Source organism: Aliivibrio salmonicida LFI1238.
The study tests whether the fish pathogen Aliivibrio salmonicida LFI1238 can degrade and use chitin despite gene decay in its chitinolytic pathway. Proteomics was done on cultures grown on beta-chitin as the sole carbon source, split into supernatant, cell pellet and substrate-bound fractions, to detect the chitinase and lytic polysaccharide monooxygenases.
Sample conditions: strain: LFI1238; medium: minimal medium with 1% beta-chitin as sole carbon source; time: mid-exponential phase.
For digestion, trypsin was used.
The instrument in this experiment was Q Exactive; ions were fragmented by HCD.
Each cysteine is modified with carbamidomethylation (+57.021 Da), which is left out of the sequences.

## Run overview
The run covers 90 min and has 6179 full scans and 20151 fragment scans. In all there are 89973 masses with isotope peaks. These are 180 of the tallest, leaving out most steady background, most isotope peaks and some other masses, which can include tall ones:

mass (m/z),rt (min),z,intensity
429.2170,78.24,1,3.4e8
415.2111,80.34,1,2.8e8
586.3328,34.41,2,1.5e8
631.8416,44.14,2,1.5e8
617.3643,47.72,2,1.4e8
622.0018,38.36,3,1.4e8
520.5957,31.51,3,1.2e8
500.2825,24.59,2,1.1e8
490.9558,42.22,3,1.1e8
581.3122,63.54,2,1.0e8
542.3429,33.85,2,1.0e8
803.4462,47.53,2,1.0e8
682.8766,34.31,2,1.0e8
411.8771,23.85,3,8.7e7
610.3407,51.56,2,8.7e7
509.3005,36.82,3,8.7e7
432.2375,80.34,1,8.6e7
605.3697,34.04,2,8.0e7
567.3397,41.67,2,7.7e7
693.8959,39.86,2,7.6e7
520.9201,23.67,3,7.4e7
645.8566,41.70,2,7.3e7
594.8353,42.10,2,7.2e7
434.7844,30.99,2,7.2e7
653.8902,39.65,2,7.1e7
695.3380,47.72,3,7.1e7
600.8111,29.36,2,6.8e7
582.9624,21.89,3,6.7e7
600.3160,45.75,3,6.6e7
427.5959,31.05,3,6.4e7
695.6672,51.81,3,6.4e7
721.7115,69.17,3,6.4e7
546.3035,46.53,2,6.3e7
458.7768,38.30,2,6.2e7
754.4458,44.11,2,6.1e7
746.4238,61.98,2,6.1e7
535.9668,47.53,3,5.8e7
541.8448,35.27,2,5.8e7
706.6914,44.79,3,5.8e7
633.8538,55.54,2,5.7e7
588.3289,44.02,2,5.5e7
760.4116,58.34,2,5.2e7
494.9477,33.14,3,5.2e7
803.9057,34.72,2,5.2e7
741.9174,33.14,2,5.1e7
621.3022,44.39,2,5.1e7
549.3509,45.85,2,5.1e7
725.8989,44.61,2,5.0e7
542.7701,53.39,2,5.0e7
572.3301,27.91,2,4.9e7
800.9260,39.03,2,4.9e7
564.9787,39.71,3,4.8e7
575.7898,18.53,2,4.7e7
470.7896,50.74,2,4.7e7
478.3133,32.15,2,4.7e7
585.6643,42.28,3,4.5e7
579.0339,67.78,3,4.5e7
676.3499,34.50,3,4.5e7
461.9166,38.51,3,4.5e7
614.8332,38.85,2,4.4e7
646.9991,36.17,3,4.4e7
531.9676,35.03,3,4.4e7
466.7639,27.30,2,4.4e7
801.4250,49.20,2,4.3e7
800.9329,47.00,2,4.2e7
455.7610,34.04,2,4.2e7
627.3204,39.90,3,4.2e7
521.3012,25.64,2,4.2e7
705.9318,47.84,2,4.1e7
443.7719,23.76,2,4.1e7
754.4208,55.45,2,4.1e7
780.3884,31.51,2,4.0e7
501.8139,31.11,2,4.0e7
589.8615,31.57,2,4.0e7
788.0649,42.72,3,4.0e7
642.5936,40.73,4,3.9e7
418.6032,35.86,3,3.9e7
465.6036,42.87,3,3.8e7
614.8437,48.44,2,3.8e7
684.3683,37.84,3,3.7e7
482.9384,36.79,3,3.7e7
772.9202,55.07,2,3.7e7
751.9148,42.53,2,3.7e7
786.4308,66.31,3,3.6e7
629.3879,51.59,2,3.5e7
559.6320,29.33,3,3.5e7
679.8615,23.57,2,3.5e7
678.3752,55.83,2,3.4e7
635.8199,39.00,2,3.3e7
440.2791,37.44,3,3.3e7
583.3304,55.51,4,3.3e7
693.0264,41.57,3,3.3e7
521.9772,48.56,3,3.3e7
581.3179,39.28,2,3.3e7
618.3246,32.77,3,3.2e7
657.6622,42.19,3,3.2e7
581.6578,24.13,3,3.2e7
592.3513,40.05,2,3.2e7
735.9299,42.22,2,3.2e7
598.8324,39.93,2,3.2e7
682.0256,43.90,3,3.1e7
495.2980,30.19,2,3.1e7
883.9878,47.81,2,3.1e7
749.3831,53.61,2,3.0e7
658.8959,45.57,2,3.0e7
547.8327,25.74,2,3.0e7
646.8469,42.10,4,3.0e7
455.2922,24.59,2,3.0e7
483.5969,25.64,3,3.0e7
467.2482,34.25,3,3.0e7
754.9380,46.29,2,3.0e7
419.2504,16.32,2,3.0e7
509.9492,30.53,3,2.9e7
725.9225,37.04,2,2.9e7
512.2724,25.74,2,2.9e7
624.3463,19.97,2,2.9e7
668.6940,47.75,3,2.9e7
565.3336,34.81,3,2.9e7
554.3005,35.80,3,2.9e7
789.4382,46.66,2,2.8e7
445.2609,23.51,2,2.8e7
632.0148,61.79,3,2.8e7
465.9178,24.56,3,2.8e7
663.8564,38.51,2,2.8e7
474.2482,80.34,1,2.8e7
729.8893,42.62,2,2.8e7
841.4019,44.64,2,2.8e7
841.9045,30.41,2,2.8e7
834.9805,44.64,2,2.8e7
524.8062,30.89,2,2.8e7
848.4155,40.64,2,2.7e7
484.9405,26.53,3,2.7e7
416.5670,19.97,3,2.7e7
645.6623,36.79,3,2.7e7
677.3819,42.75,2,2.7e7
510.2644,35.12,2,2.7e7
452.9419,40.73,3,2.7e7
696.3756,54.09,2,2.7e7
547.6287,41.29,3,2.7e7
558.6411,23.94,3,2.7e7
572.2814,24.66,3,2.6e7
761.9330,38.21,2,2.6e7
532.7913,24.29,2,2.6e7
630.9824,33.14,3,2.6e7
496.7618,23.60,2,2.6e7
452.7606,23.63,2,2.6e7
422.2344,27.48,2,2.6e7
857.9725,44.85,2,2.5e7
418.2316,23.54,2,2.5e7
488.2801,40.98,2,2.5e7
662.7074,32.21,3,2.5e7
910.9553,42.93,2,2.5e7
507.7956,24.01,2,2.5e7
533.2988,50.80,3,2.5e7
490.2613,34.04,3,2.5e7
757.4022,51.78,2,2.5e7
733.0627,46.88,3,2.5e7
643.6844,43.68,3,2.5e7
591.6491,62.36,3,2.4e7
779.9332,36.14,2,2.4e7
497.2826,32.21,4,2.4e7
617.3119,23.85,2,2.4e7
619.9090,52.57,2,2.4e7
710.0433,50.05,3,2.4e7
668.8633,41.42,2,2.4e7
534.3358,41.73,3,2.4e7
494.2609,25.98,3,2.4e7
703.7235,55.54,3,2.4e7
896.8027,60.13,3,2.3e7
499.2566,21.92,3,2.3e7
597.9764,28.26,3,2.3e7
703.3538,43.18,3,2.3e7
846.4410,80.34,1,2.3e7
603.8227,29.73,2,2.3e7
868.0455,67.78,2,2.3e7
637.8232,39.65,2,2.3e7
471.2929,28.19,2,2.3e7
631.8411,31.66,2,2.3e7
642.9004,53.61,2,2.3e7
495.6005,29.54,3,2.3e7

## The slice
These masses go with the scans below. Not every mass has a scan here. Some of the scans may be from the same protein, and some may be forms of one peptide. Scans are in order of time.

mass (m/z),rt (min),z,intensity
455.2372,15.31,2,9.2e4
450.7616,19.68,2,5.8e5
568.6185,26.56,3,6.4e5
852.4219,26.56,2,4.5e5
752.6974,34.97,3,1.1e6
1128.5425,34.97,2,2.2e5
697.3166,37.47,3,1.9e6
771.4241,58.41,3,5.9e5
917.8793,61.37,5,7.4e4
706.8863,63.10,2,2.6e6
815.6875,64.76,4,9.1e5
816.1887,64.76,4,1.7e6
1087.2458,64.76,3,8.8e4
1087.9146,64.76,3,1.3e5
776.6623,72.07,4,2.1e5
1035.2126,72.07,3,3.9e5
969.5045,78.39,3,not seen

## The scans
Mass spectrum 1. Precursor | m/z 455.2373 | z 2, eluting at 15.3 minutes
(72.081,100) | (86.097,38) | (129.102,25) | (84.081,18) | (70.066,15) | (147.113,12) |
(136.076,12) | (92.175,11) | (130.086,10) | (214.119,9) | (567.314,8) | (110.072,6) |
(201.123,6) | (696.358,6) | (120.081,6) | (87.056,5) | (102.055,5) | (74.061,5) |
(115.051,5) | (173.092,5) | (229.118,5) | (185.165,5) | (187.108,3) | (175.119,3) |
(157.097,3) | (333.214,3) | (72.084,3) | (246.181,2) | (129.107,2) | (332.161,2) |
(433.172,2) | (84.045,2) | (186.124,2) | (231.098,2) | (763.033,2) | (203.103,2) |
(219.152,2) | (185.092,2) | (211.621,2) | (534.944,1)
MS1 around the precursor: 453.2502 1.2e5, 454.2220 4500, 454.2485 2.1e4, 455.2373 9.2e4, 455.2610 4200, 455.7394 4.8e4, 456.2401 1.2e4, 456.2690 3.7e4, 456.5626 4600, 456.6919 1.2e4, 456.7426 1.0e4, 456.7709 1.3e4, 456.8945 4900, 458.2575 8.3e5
Suggested sequence: GGVEAYSVK
Estimated confidence: firm, 99%
Source protein: Oxaloacetate decarboxylase 2, subunit alpha (VSAL_I0639, B6EGA9)
Ions assigned: 72.081: imm V, 84.045: imm E-H2O, 84.081: imm K-NH3, 87.056: a2, 102.055: imm E, 115.051: b2, 129.102: y1-H2O, 130.086: y1-NH3, 136.076: imm Y, 147.113: y1, 157.097: GV internal, 186.124: a3, 187.108: SV internal, 201.123: VE-CO internal, 214.119: b3, 229.118: VE internal, 246.181: y2, 333.214: y3, 567.314: y5, 696.358: y6

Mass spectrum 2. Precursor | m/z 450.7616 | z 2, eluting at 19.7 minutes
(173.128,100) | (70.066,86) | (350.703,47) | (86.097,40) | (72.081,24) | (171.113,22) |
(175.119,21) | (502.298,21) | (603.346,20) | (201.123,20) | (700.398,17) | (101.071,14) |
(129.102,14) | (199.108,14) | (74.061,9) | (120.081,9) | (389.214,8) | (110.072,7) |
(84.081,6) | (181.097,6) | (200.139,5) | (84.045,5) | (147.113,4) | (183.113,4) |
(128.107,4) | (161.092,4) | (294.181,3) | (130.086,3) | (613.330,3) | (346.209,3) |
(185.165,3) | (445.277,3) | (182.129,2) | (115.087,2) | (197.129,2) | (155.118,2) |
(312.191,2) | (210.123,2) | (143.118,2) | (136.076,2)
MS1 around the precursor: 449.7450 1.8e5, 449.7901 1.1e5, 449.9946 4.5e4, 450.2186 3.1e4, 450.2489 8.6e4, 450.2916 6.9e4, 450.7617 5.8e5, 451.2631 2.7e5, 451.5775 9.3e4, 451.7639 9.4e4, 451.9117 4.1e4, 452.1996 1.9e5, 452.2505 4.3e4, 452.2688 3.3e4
Suggested sequence: TVPTLVDR
Estimated confidence: firm, 99%
Source protein: Stringent starvation protein A (sspA, B6ELJ0)
Ions assigned: 70.066: imm P, 72.081: imm V, 74.061: a1, 86.097: imm L/I, 171.113: PT-CO internal, 173.128: a2, 175.119: y1, 181.097: PT-H2O internal, 183.113: b2-H2O, 197.129: VP internal, 199.108: PT internal, 201.123: b2, 294.181: PTL-H2O internal, 312.191: PTL internal, 350.703: y6^2, 389.214: y3, 502.298: y4, 603.346: y5, 700.398: y6

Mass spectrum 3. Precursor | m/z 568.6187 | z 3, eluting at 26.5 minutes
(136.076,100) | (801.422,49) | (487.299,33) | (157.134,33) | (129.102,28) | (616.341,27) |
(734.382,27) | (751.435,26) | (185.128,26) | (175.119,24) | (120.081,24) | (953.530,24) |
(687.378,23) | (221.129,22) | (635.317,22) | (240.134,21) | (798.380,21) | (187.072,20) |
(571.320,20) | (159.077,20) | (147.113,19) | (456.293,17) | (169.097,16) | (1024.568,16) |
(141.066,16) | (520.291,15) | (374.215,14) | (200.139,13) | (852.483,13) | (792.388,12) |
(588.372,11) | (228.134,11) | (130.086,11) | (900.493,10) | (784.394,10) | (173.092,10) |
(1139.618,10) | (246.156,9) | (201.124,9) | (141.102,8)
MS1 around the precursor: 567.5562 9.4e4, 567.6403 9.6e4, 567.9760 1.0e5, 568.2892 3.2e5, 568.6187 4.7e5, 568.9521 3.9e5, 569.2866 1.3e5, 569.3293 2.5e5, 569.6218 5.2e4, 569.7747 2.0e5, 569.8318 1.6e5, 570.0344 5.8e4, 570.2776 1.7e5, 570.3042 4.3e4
Suggested sequence: GEYGSAPAAVNAELQAR
Estimated confidence: firm, 99%
Source protein: Oxaloacetate decarboxylase 2, subunit alpha (VSAL_I0639, B6EGA9)
Ions assigned: 136.076: imm Y, 141.102: AP-CO internal, 159.077: a2, 169.097: AP internal, 175.119: y1, 187.072: b2, 240.134: APA internal, 246.156: y2, 374.215: y3, 487.299: y4, 616.341: y5, 687.378: y6, 784.394: y7-NH3, 801.422: y7, 900.493: y8, 1139.618: y11
Probable co-eluting peptide: VKQDSYAIYDVM[Oxidation]VR, 3+, precursor 568.29. Ions: 520.291: y4, 635.317: y5, 792.388: b7, 798.380: y6

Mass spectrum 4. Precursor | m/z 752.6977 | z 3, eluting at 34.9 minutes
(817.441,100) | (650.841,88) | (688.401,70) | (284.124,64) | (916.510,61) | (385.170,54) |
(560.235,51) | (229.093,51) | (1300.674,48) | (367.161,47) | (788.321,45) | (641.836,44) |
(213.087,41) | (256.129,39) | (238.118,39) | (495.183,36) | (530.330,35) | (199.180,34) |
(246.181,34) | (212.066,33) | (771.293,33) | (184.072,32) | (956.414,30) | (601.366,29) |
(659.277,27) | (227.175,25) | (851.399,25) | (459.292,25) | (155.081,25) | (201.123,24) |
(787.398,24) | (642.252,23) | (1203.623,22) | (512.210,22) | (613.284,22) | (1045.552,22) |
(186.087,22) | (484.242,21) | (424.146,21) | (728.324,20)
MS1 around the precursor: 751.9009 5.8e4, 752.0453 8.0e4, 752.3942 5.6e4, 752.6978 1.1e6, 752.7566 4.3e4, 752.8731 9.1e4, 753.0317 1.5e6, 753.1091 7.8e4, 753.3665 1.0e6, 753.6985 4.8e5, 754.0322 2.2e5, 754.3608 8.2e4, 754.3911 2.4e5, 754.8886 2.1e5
Suggested sequence: NNPDAFEPAPGTEVESAANVVK
Estimated confidence: firm, 99%
Source protein: Oxaloacetate decarboxylase 2, subunit alpha (VSAL_I0639, B6EGA9)
Ions assigned: 155.081: PG internal, 186.087: AN internal, 212.066: b2-NH3, 213.087: PD internal, 229.093: b2, 238.118: PGT-H2O internal, 246.181: y2, 256.129: PGT internal, 284.124: PDA internal, 385.170: PGTE internal, 424.146: b4-NH3, 459.292: y4, 484.242: PGTEV internal, 495.183: b5-NH3, 512.210: b5, 530.330: y5, 560.235: PDAFE internal, 601.366: y6, 613.284: PGTEVE internal, 641.836: y13-H2O^2, 642.252: b6-NH3, 650.841: y13^2, 659.277: b6, 688.401: y7, 771.293: b7-NH3, 788.321: b7, 817.441: y8, 916.510: y9, 956.414: b9, 1045.552: y10, 1203.623: y12, 1300.674: y13

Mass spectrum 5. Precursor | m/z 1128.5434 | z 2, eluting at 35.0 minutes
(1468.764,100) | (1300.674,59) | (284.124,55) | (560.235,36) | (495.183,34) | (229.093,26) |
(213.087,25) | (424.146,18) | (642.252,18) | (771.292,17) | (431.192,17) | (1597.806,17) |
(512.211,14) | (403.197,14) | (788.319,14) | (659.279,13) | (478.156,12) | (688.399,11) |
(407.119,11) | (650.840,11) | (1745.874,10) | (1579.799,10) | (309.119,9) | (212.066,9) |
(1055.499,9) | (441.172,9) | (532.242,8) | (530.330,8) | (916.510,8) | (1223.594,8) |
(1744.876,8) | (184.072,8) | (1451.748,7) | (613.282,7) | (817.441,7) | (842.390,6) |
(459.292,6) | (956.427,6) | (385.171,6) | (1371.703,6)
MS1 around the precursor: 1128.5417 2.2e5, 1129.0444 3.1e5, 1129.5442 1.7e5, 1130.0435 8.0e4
The same neutral mass as scan 4, in a different charge state and at about the same time. Recurring here: that scan's b7, y4, y5, y7, y8, y9, y13 and y13^2.
Suggested sequence: NNPDAFEPAPGTEVESAANVVK
Estimated confidence: firm, 99%
Source protein: Oxaloacetate decarboxylase 2, subunit alpha (VSAL_I0639, B6EGA9)
Ions assigned: 212.066: b2-NH3, 213.087: PD internal, 229.093: b2, 284.124: PDA internal, 309.119: b3-NH3, 385.171: PGTE internal, 424.146: b4-NH3, 431.192: PDAF internal, 441.172: b4, 459.292: y4, 495.183: b5-NH3, 512.211: b5, 530.330: y5, 560.235: PDAFE internal, 613.282: PGTEVE internal, 642.252: b6-NH3, 650.840: y13^2, 659.279: b6, 688.399: y7, 771.292: b7-NH3, 788.319: b7, 817.441: y8, 916.510: y9, 1300.674: y13, 1371.703: y14, 1451.748: y15-NH3, 1468.764: y15, 1579.799: y16-H2O, 1597.806: y16, 1744.876: y17, 1745.874: y17 M+1

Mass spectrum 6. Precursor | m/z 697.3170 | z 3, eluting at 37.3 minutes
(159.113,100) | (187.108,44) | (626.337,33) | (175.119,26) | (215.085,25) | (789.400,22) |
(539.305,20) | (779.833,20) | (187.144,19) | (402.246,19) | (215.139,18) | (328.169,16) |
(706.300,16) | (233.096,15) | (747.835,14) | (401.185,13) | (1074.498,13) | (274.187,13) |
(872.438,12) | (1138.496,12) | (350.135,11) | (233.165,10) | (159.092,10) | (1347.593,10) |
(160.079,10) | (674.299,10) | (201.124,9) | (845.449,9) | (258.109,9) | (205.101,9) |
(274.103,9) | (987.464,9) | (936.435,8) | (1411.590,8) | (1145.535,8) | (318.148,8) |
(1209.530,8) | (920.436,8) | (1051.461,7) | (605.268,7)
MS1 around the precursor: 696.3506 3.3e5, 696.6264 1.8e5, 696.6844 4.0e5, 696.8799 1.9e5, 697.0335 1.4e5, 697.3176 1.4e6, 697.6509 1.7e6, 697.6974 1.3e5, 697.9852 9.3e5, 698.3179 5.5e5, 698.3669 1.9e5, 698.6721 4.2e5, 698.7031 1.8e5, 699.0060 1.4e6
Suggested sequence: SVMTLFSDASDM[Oxidation]YSHQVR
Estimated confidence: firm, 99%
Source protein: Stringent starvation protein A (sspA, B6ELJ0)
Ions assigned: 159.113: a2, 175.119: y1, 187.108: b2, 187.144: TL-CO internal, 205.101: MT-CO internal, 215.085: MT-H2O internal, 215.139: TL internal, 233.096: MT internal, 274.103: SDA internal, 274.187: y2, 318.148: b3, 350.135: FSD internal, 401.185: b4-H2O, 402.246: y3, 539.305: y4, 605.268: y10^2, 626.337: y5, 674.299: y12-CH4SO^2, 706.300: y12^2, 747.835: y13-CH4SO^2, 779.833: y13^2, 789.400: y6, 872.438: y7-CH4SO, 936.435: y7, 987.464: y8-CH4SO, 1051.461: y8, 1074.498: y9-CH4SO, 1138.496: y9, 1145.535: y10-CH4SO, 1209.530: y10, 1347.593: y12-CH4SO, 1411.590: y12

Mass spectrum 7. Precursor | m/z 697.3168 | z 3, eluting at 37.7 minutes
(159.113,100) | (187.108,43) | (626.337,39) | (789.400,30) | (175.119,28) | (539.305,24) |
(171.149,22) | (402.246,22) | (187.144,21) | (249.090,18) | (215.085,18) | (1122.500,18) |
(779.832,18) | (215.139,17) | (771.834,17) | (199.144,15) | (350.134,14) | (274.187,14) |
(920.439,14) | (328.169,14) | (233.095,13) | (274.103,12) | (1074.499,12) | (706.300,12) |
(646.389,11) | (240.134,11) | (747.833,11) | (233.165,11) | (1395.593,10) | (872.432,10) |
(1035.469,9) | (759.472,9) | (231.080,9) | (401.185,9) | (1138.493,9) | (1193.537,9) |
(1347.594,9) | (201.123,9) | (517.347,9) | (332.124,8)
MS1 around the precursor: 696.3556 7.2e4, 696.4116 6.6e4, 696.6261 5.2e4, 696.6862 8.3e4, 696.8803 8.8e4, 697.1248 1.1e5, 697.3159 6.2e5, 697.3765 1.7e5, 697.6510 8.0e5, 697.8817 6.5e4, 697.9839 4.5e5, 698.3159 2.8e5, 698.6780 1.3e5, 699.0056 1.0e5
The same precursor as scan 6 and at about the same time. A modification may sit on another residue here, which would move the fragments between the two sites. Shared peaks include scan 6's b2, y1, y2, y3, y4, y5 and y6.
Suggested sequence: SVM[Oxidation]TLFSDASDMYSHQVR
Estimated confidence: firm, 98%
Source protein: Stringent starvation protein A (sspA, B6ELJ0)
Ions assigned: 159.113: a2, 175.119: y1, 187.108: b2, 187.144: TL-CO internal, 215.139: TL internal, 231.080: M[Oxidation]T-H2O internal, 249.090: M[Oxidation]T internal, 274.103: SDA internal, 274.187: y2, 332.124: FSD-H2O internal, 350.134: FSD internal, 402.246: y3, 539.305: y4, 626.337: y5, 771.834: y13^2, 789.400: y6, 920.439: y7, 1035.469: y8, 1122.500: y9, 1193.537: y10, 1395.593: y12

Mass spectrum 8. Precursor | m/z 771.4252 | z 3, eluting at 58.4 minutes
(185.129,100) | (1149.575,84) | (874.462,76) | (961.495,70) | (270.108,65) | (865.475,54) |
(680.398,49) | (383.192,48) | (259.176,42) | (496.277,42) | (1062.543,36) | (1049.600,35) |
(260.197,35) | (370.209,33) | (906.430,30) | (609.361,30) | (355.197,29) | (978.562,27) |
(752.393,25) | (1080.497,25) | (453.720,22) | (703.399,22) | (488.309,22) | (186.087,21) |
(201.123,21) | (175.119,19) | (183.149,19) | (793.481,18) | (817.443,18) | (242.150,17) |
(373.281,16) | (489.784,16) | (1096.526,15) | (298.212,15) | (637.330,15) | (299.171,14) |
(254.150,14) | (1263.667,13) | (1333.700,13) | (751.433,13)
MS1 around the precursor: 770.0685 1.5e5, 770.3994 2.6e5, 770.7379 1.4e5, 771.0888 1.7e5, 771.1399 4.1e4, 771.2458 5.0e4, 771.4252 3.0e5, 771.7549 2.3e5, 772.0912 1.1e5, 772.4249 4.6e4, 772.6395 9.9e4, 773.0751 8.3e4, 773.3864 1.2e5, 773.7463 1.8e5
Suggested sequence: ALGQPGDILLAISTSGNSQDILK selected as M+1
Estimated confidence: firm, 99%
Source protein: Phosphoheptose isomerase (diaA, B6ELI7)
Ions assigned: 185.129: b2, 186.087: GQ internal, 201.123: IS internal, 242.150: b3, 260.197: y2, 270.108: PGD internal, 298.212: LLA internal, 299.171: LGQ internal, 370.209: b4, 373.281: y3, 383.192: PGDI internal, 488.309: y4, 496.277: PGDIL internal, 609.361: PGDILL internal, 703.399: y6, 752.393: b8, 817.443: y7, 865.475: b9, 874.462: y8, 961.495: y9, 978.562: b10, 1049.600: b11, 1062.543: y10, 1149.575: y11, 1333.700: y13

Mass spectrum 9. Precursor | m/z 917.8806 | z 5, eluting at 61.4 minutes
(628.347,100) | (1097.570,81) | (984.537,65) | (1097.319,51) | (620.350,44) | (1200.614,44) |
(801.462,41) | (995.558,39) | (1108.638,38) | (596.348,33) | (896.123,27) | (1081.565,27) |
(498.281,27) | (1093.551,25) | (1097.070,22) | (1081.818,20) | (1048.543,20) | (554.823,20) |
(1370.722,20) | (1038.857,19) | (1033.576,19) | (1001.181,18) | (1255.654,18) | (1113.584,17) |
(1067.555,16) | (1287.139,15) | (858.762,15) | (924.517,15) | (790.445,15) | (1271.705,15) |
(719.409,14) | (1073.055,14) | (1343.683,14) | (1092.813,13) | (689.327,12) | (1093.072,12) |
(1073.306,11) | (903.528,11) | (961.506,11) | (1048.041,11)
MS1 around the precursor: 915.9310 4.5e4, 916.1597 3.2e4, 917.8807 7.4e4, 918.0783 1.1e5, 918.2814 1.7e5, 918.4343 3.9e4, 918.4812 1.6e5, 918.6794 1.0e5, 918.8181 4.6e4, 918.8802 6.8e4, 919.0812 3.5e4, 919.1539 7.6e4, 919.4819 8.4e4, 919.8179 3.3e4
Suggested sequence: TVPTLVDRELALYNSNIIMEYLDERFPHPPLM[Oxidation]PVYPVAR
Estimated confidence: tentative, 50%
Runners-up: TVPTLVDRELALYNSNIIM[Oxidation]EYLDERFPHPPLMPVYPVAR (speculative, 5%)
The site of the modification is ambiguous.
Source protein: Stringent starvation protein A (sspA, B6ELJ0), if the peptide is right
Ions assigned (top candidate): 596.348: y11-CH4SO^2, 628.347: y11^2, 801.462: y7, 896.123: y22^3, 961.506: y16^2, 1038.857: y26^3, 1287.139: y21^2, 1343.683: y22^2
Probable co-eluting peptide: LNQFDAPPAILGFGISEPAQVEEAIK, 3+, precursor 918.82. Ions: 689.327: b6, 984.537: y9, 1067.555: b10, 1113.584: y10, 1200.614: y11, 1370.722: y13

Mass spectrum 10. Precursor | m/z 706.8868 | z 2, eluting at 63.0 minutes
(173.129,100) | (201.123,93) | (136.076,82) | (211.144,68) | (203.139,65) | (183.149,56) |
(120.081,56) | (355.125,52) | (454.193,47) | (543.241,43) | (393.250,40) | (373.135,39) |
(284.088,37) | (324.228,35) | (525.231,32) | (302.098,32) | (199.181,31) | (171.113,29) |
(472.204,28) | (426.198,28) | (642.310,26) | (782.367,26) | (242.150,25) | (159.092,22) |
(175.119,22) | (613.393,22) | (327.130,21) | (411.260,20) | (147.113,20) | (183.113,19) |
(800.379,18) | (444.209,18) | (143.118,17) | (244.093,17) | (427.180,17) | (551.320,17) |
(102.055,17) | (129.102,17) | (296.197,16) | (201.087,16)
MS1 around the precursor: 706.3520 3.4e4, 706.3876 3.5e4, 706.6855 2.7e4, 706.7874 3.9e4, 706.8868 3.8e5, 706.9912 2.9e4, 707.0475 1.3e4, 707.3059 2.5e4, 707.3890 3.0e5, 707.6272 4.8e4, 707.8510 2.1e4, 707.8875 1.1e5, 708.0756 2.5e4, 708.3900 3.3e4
Suggested sequence: EGDAVAVGTPLLSLA
Estimated confidence: firm, 99%
Source protein: Oxaloacetate decarboxylase 2, subunit alpha (VSAL_I0639, B6EGA9)
Ions assigned: 102.055: a1, 203.139: y2, 242.150: AVA internal, 244.093: GDA internal, 284.088: b3-H2O, 302.098: b3, 324.228: PLL internal, 355.125: b4-H2O, 373.135: b4, 411.260: PLLS internal, 444.209: a5, 454.193: b5-H2O, 472.204: b5, 525.231: b6-H2O, 543.241: b6, 613.393: y6, 642.310: b7, 782.367: b9-H2O, 800.379: b9

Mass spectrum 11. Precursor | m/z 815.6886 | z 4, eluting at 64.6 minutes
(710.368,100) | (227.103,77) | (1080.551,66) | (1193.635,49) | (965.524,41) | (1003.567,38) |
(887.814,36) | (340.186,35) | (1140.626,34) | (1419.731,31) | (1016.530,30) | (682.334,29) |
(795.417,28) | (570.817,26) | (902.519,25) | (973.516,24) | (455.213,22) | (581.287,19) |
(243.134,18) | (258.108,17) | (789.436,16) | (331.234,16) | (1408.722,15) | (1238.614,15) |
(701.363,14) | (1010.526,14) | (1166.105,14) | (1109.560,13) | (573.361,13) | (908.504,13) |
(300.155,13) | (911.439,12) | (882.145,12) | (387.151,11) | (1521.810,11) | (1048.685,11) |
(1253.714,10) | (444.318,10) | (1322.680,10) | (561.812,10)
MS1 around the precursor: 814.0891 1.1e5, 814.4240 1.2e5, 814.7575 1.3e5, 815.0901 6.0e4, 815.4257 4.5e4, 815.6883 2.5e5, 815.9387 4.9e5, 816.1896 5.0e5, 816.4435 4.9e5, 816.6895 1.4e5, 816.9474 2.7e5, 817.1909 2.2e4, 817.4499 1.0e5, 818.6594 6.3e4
Suggested sequence: VLEGAEPITCRPADLLAAELHTLTDELIAK
Estimated confidence: good, 90%
Source protein: Oxaloacetate decarboxylase 2, subunit alpha (VSAL_I0639, B6EGA9)
Ions assigned: 258.108: EGA internal, 300.155: LEG internal, 331.234: y3, 340.186: EPI internal, 387.151: EGAE internal, 444.318: y4, 561.812: y10-H2O^2, 570.817: y10^2, 573.361: y5, 581.287: b6-H2O, 789.436: y7, 887.814: y24^3, 902.519: y8, 973.516: y27^3, 1003.567: y9, 1016.530: y28^3, 1140.626: y10, 1253.714: y11, 1408.722: b26^2

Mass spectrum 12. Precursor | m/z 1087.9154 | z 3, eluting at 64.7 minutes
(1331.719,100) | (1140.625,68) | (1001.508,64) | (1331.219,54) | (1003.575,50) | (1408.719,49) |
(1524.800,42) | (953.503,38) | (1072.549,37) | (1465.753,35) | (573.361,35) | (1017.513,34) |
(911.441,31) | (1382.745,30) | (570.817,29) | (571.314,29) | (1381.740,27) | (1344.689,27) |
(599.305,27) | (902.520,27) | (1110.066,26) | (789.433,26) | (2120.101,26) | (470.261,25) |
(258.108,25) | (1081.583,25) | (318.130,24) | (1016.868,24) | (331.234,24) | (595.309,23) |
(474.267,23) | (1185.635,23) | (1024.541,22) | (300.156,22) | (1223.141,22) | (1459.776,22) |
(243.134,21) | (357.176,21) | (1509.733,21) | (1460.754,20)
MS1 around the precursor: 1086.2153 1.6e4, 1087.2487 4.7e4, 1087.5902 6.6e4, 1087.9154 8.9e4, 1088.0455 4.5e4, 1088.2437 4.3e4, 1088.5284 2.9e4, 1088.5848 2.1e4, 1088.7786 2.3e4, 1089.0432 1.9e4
Suggested sequence: VLEGAEPITCRPADLLAAELHTLTDELIAK selected as M+2
Estimated confidence: good, 90%
Source protein: Oxaloacetate decarboxylase 2, subunit alpha (VSAL_I0639, B6EGA9)
Ions assigned: 243.134: LE internal, 258.108: EGA internal, 300.156: LEG internal, 331.234: y3, 470.261: b5, 570.817: y10^2, 571.314: y10^2 M+1, 573.361: y5, 599.305: b6, 789.433: y7, 902.520: y8, 1003.575: y9, 1081.583: precursor-NH3^3, 1140.625: y10, 1331.219: y24^2, 1331.719: y24^2 M+1, 1382.745: y12, 1408.719: b26^2, 1459.776: y27^2, 1509.733: b14, 2120.101: b20

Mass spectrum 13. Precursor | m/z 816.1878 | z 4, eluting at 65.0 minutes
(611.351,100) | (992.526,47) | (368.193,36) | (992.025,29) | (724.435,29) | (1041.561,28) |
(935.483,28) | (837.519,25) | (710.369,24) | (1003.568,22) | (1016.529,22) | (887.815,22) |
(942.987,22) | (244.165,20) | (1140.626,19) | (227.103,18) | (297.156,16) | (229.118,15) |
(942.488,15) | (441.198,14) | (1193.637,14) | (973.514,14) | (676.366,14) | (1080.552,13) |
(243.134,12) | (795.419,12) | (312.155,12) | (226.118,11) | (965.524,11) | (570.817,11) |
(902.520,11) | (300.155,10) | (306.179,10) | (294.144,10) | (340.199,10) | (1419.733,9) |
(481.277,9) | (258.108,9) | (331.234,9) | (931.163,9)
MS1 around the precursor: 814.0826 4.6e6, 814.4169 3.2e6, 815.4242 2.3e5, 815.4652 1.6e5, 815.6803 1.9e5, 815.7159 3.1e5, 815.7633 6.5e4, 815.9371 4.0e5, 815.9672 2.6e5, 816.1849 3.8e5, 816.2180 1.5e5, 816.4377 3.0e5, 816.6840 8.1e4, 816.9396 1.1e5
Suggested sequence: VLEGAEPITCRPADLLAAELHTLTDELIAK selected as M+2
Estimated confidence: tentative, 60%
Source protein: Oxaloacetate decarboxylase 2, subunit alpha (VSAL_I0639, B6EGA9), if the peptide is right
Ions assigned: 331.234: y3, 570.817: y10^2, 887.815: y24^3, 902.520: y8, 973.514: y27^3, 1003.568: y9, 1016.529: y28^3, 1140.626: y10

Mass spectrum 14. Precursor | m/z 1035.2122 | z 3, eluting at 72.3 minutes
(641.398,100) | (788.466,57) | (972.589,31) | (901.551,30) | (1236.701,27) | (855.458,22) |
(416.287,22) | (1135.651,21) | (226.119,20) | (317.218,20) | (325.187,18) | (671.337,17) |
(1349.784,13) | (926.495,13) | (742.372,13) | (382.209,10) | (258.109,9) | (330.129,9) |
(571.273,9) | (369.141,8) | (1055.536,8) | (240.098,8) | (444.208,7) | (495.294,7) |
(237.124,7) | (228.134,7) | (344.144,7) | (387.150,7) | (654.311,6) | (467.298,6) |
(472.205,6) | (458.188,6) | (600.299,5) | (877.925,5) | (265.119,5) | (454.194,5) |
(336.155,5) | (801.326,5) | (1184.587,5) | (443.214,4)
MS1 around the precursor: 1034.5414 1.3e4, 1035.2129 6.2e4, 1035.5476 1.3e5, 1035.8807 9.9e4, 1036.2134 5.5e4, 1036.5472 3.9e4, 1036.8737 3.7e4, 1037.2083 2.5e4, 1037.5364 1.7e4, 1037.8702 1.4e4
Suggested sequence: AKEDNIALAEEQIDDVLTYALFPQVGLK
Estimated confidence: firm, 99%
Source protein: Oxaloacetate decarboxylase 2, subunit alpha (VSAL_I0639, B6EGA9)
Ions assigned: 226.119: PQ internal, 228.134: NI internal, 237.124: TY-CO internal, 240.098: EQ-H2O internal, 258.109: EQ internal, 265.119: TY internal, 317.218: y3, 325.187: PQV internal, 330.129: AEE internal, 336.155: TYA internal, 344.144: IDD internal, 369.141: EEQ-H2O internal, 382.209: PQVG internal, 387.150: EEQ internal, 416.287: y4, 443.214: LAEE internal, 444.208: b4, 458.188: AEEQ internal, 472.205: EDNI internal, 495.294: PQVGL internal, 641.398: y6, 654.311: b6-NH3, 671.337: b6, 742.372: b7, 788.466: y7, 855.458: b8, 877.925: b16^2, 901.551: y8, 926.495: b9, 972.589: y9, 1055.536: b10, 1135.651: y10, 1184.587: b11, 1236.701: y11, 1349.784: y12

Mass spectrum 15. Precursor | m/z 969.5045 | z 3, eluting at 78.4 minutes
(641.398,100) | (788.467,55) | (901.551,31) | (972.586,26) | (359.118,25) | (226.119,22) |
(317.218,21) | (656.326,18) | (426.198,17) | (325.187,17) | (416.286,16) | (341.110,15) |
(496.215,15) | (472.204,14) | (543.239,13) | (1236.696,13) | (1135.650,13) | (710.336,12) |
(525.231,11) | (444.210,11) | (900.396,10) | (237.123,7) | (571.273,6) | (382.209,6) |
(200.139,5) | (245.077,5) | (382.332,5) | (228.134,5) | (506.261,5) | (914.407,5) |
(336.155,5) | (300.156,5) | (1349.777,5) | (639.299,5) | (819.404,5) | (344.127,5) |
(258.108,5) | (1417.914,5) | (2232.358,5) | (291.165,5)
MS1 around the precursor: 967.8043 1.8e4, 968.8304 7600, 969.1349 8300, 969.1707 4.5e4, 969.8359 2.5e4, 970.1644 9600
Suggested sequence: EDNIALAEEQIDDVLTYALFPQVGLK selected as M+2
Estimated confidence: firm, 98%
Source protein: Oxaloacetate decarboxylase 2, subunit alpha (VSAL_I0639, B6EGA9)
Ions assigned: 200.139: NI-CO internal, 226.119: PQ internal, 228.134: NI internal, 245.077: b2, 258.108: EQ internal, 317.218: y3, 325.187: PQV internal, 336.155: TYA internal, 341.110: b3-H2O, 359.118: b3, 382.209: PQVG internal, 416.286: y4, 444.210: a4, 472.204: b4, 525.231: b5-H2O, 543.239: b5, 639.299: b6-NH3, 641.398: y6, 656.326: b6, 710.336: b7-NH3, 788.467: y7, 901.551: y8, 972.586: y9, 1135.650: y10, 1236.696: y11, 1349.777: y12

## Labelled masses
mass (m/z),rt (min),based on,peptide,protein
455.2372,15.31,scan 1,GGVEAYSVK,"Oxaloacetate decarboxylase 2, subunit alpha (B6EGA9)"
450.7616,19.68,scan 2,TVPTLVDR,sspA
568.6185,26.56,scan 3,GEYGSAPAAVNAELQAR,"Oxaloacetate decarboxylase 2, subunit alpha (B6EGA9)"
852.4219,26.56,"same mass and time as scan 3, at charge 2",GEYGSAPAAVNAELQAR,"Oxaloacetate decarboxylase 2, subunit alpha (B6EGA9)"
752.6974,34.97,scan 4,NNPDAFEPAPGTEVESAANVVK,"Oxaloacetate decarboxylase 2, subunit alpha (B6EGA9)"
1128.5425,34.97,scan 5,NNPDAFEPAPGTEVESAANVVK,"Oxaloacetate decarboxylase 2, subunit alpha (B6EGA9)"
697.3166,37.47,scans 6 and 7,SVMTLFSDASDM[Oxidation]YSHQVR,sspA
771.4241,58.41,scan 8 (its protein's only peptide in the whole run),ALGQPGDILLAISTSGNSQDILK selected as M+1,diaA (rests on one peptide)
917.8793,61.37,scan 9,TVPTLVDRELALYNSNIIMEYLDERFPHPPLM[Oxidation]PVYPVAR (uncertain),"sspA, if the peptide is right"
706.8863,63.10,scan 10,EGDAVAVGTPLLSLA,"Oxaloacetate decarboxylase 2, subunit alpha (B6EGA9)"
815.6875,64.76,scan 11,VLEGAEPITCRPADLLAAELHTLTDELIAK,"Oxaloacetate decarboxylase 2, subunit alpha (B6EGA9)"
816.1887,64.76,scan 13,VLEGAEPITCRPADLLAAELHTLTDELIAK selected as M+2 (uncertain),"Oxaloacetate decarboxylase 2, subunit alpha (B6EGA9), if the peptide is right"
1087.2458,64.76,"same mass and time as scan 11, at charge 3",VLEGAEPITCRPADLLAAELHTLTDELIAK,"Oxaloacetate decarboxylase 2, subunit alpha (B6EGA9)"
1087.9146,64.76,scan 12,VLEGAEPITCRPADLLAAELHTLTDELIAK selected as M+2,"Oxaloacetate decarboxylase 2, subunit alpha (B6EGA9)"
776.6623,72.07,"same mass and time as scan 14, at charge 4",AKEDNIALAEEQIDDVLTYALFPQVGLK,"Oxaloacetate decarboxylase 2, subunit alpha (B6EGA9)"
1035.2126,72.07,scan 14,AKEDNIALAEEQIDDVLTYALFPQVGLK,"Oxaloacetate decarboxylase 2, subunit alpha (B6EGA9)"
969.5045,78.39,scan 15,EDNIALAEEQIDDVLTYALFPQVGLK selected as M+2,"Oxaloacetate decarboxylase 2, subunit alpha (B6EGA9)"

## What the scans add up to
- Scans 1, 3, 4, 5, 10, 11, 12, 14 and 15: 7 peptides of Oxaloacetate decarboxylase 2, subunit alpha (VSAL_I0639, B6EGA9). These scans cover residues 372-446, 452-473, 479-487 and 581-595 of its 595 residues. Scan 13 may belong here too.
- Scans 2, 6 and 7: 2 peptides of Stringent starvation protein A (sspA, B6ELJ0). These scans cover residues 9-26 and 58-65 of its 221 residues. Scan 9 may belong here too.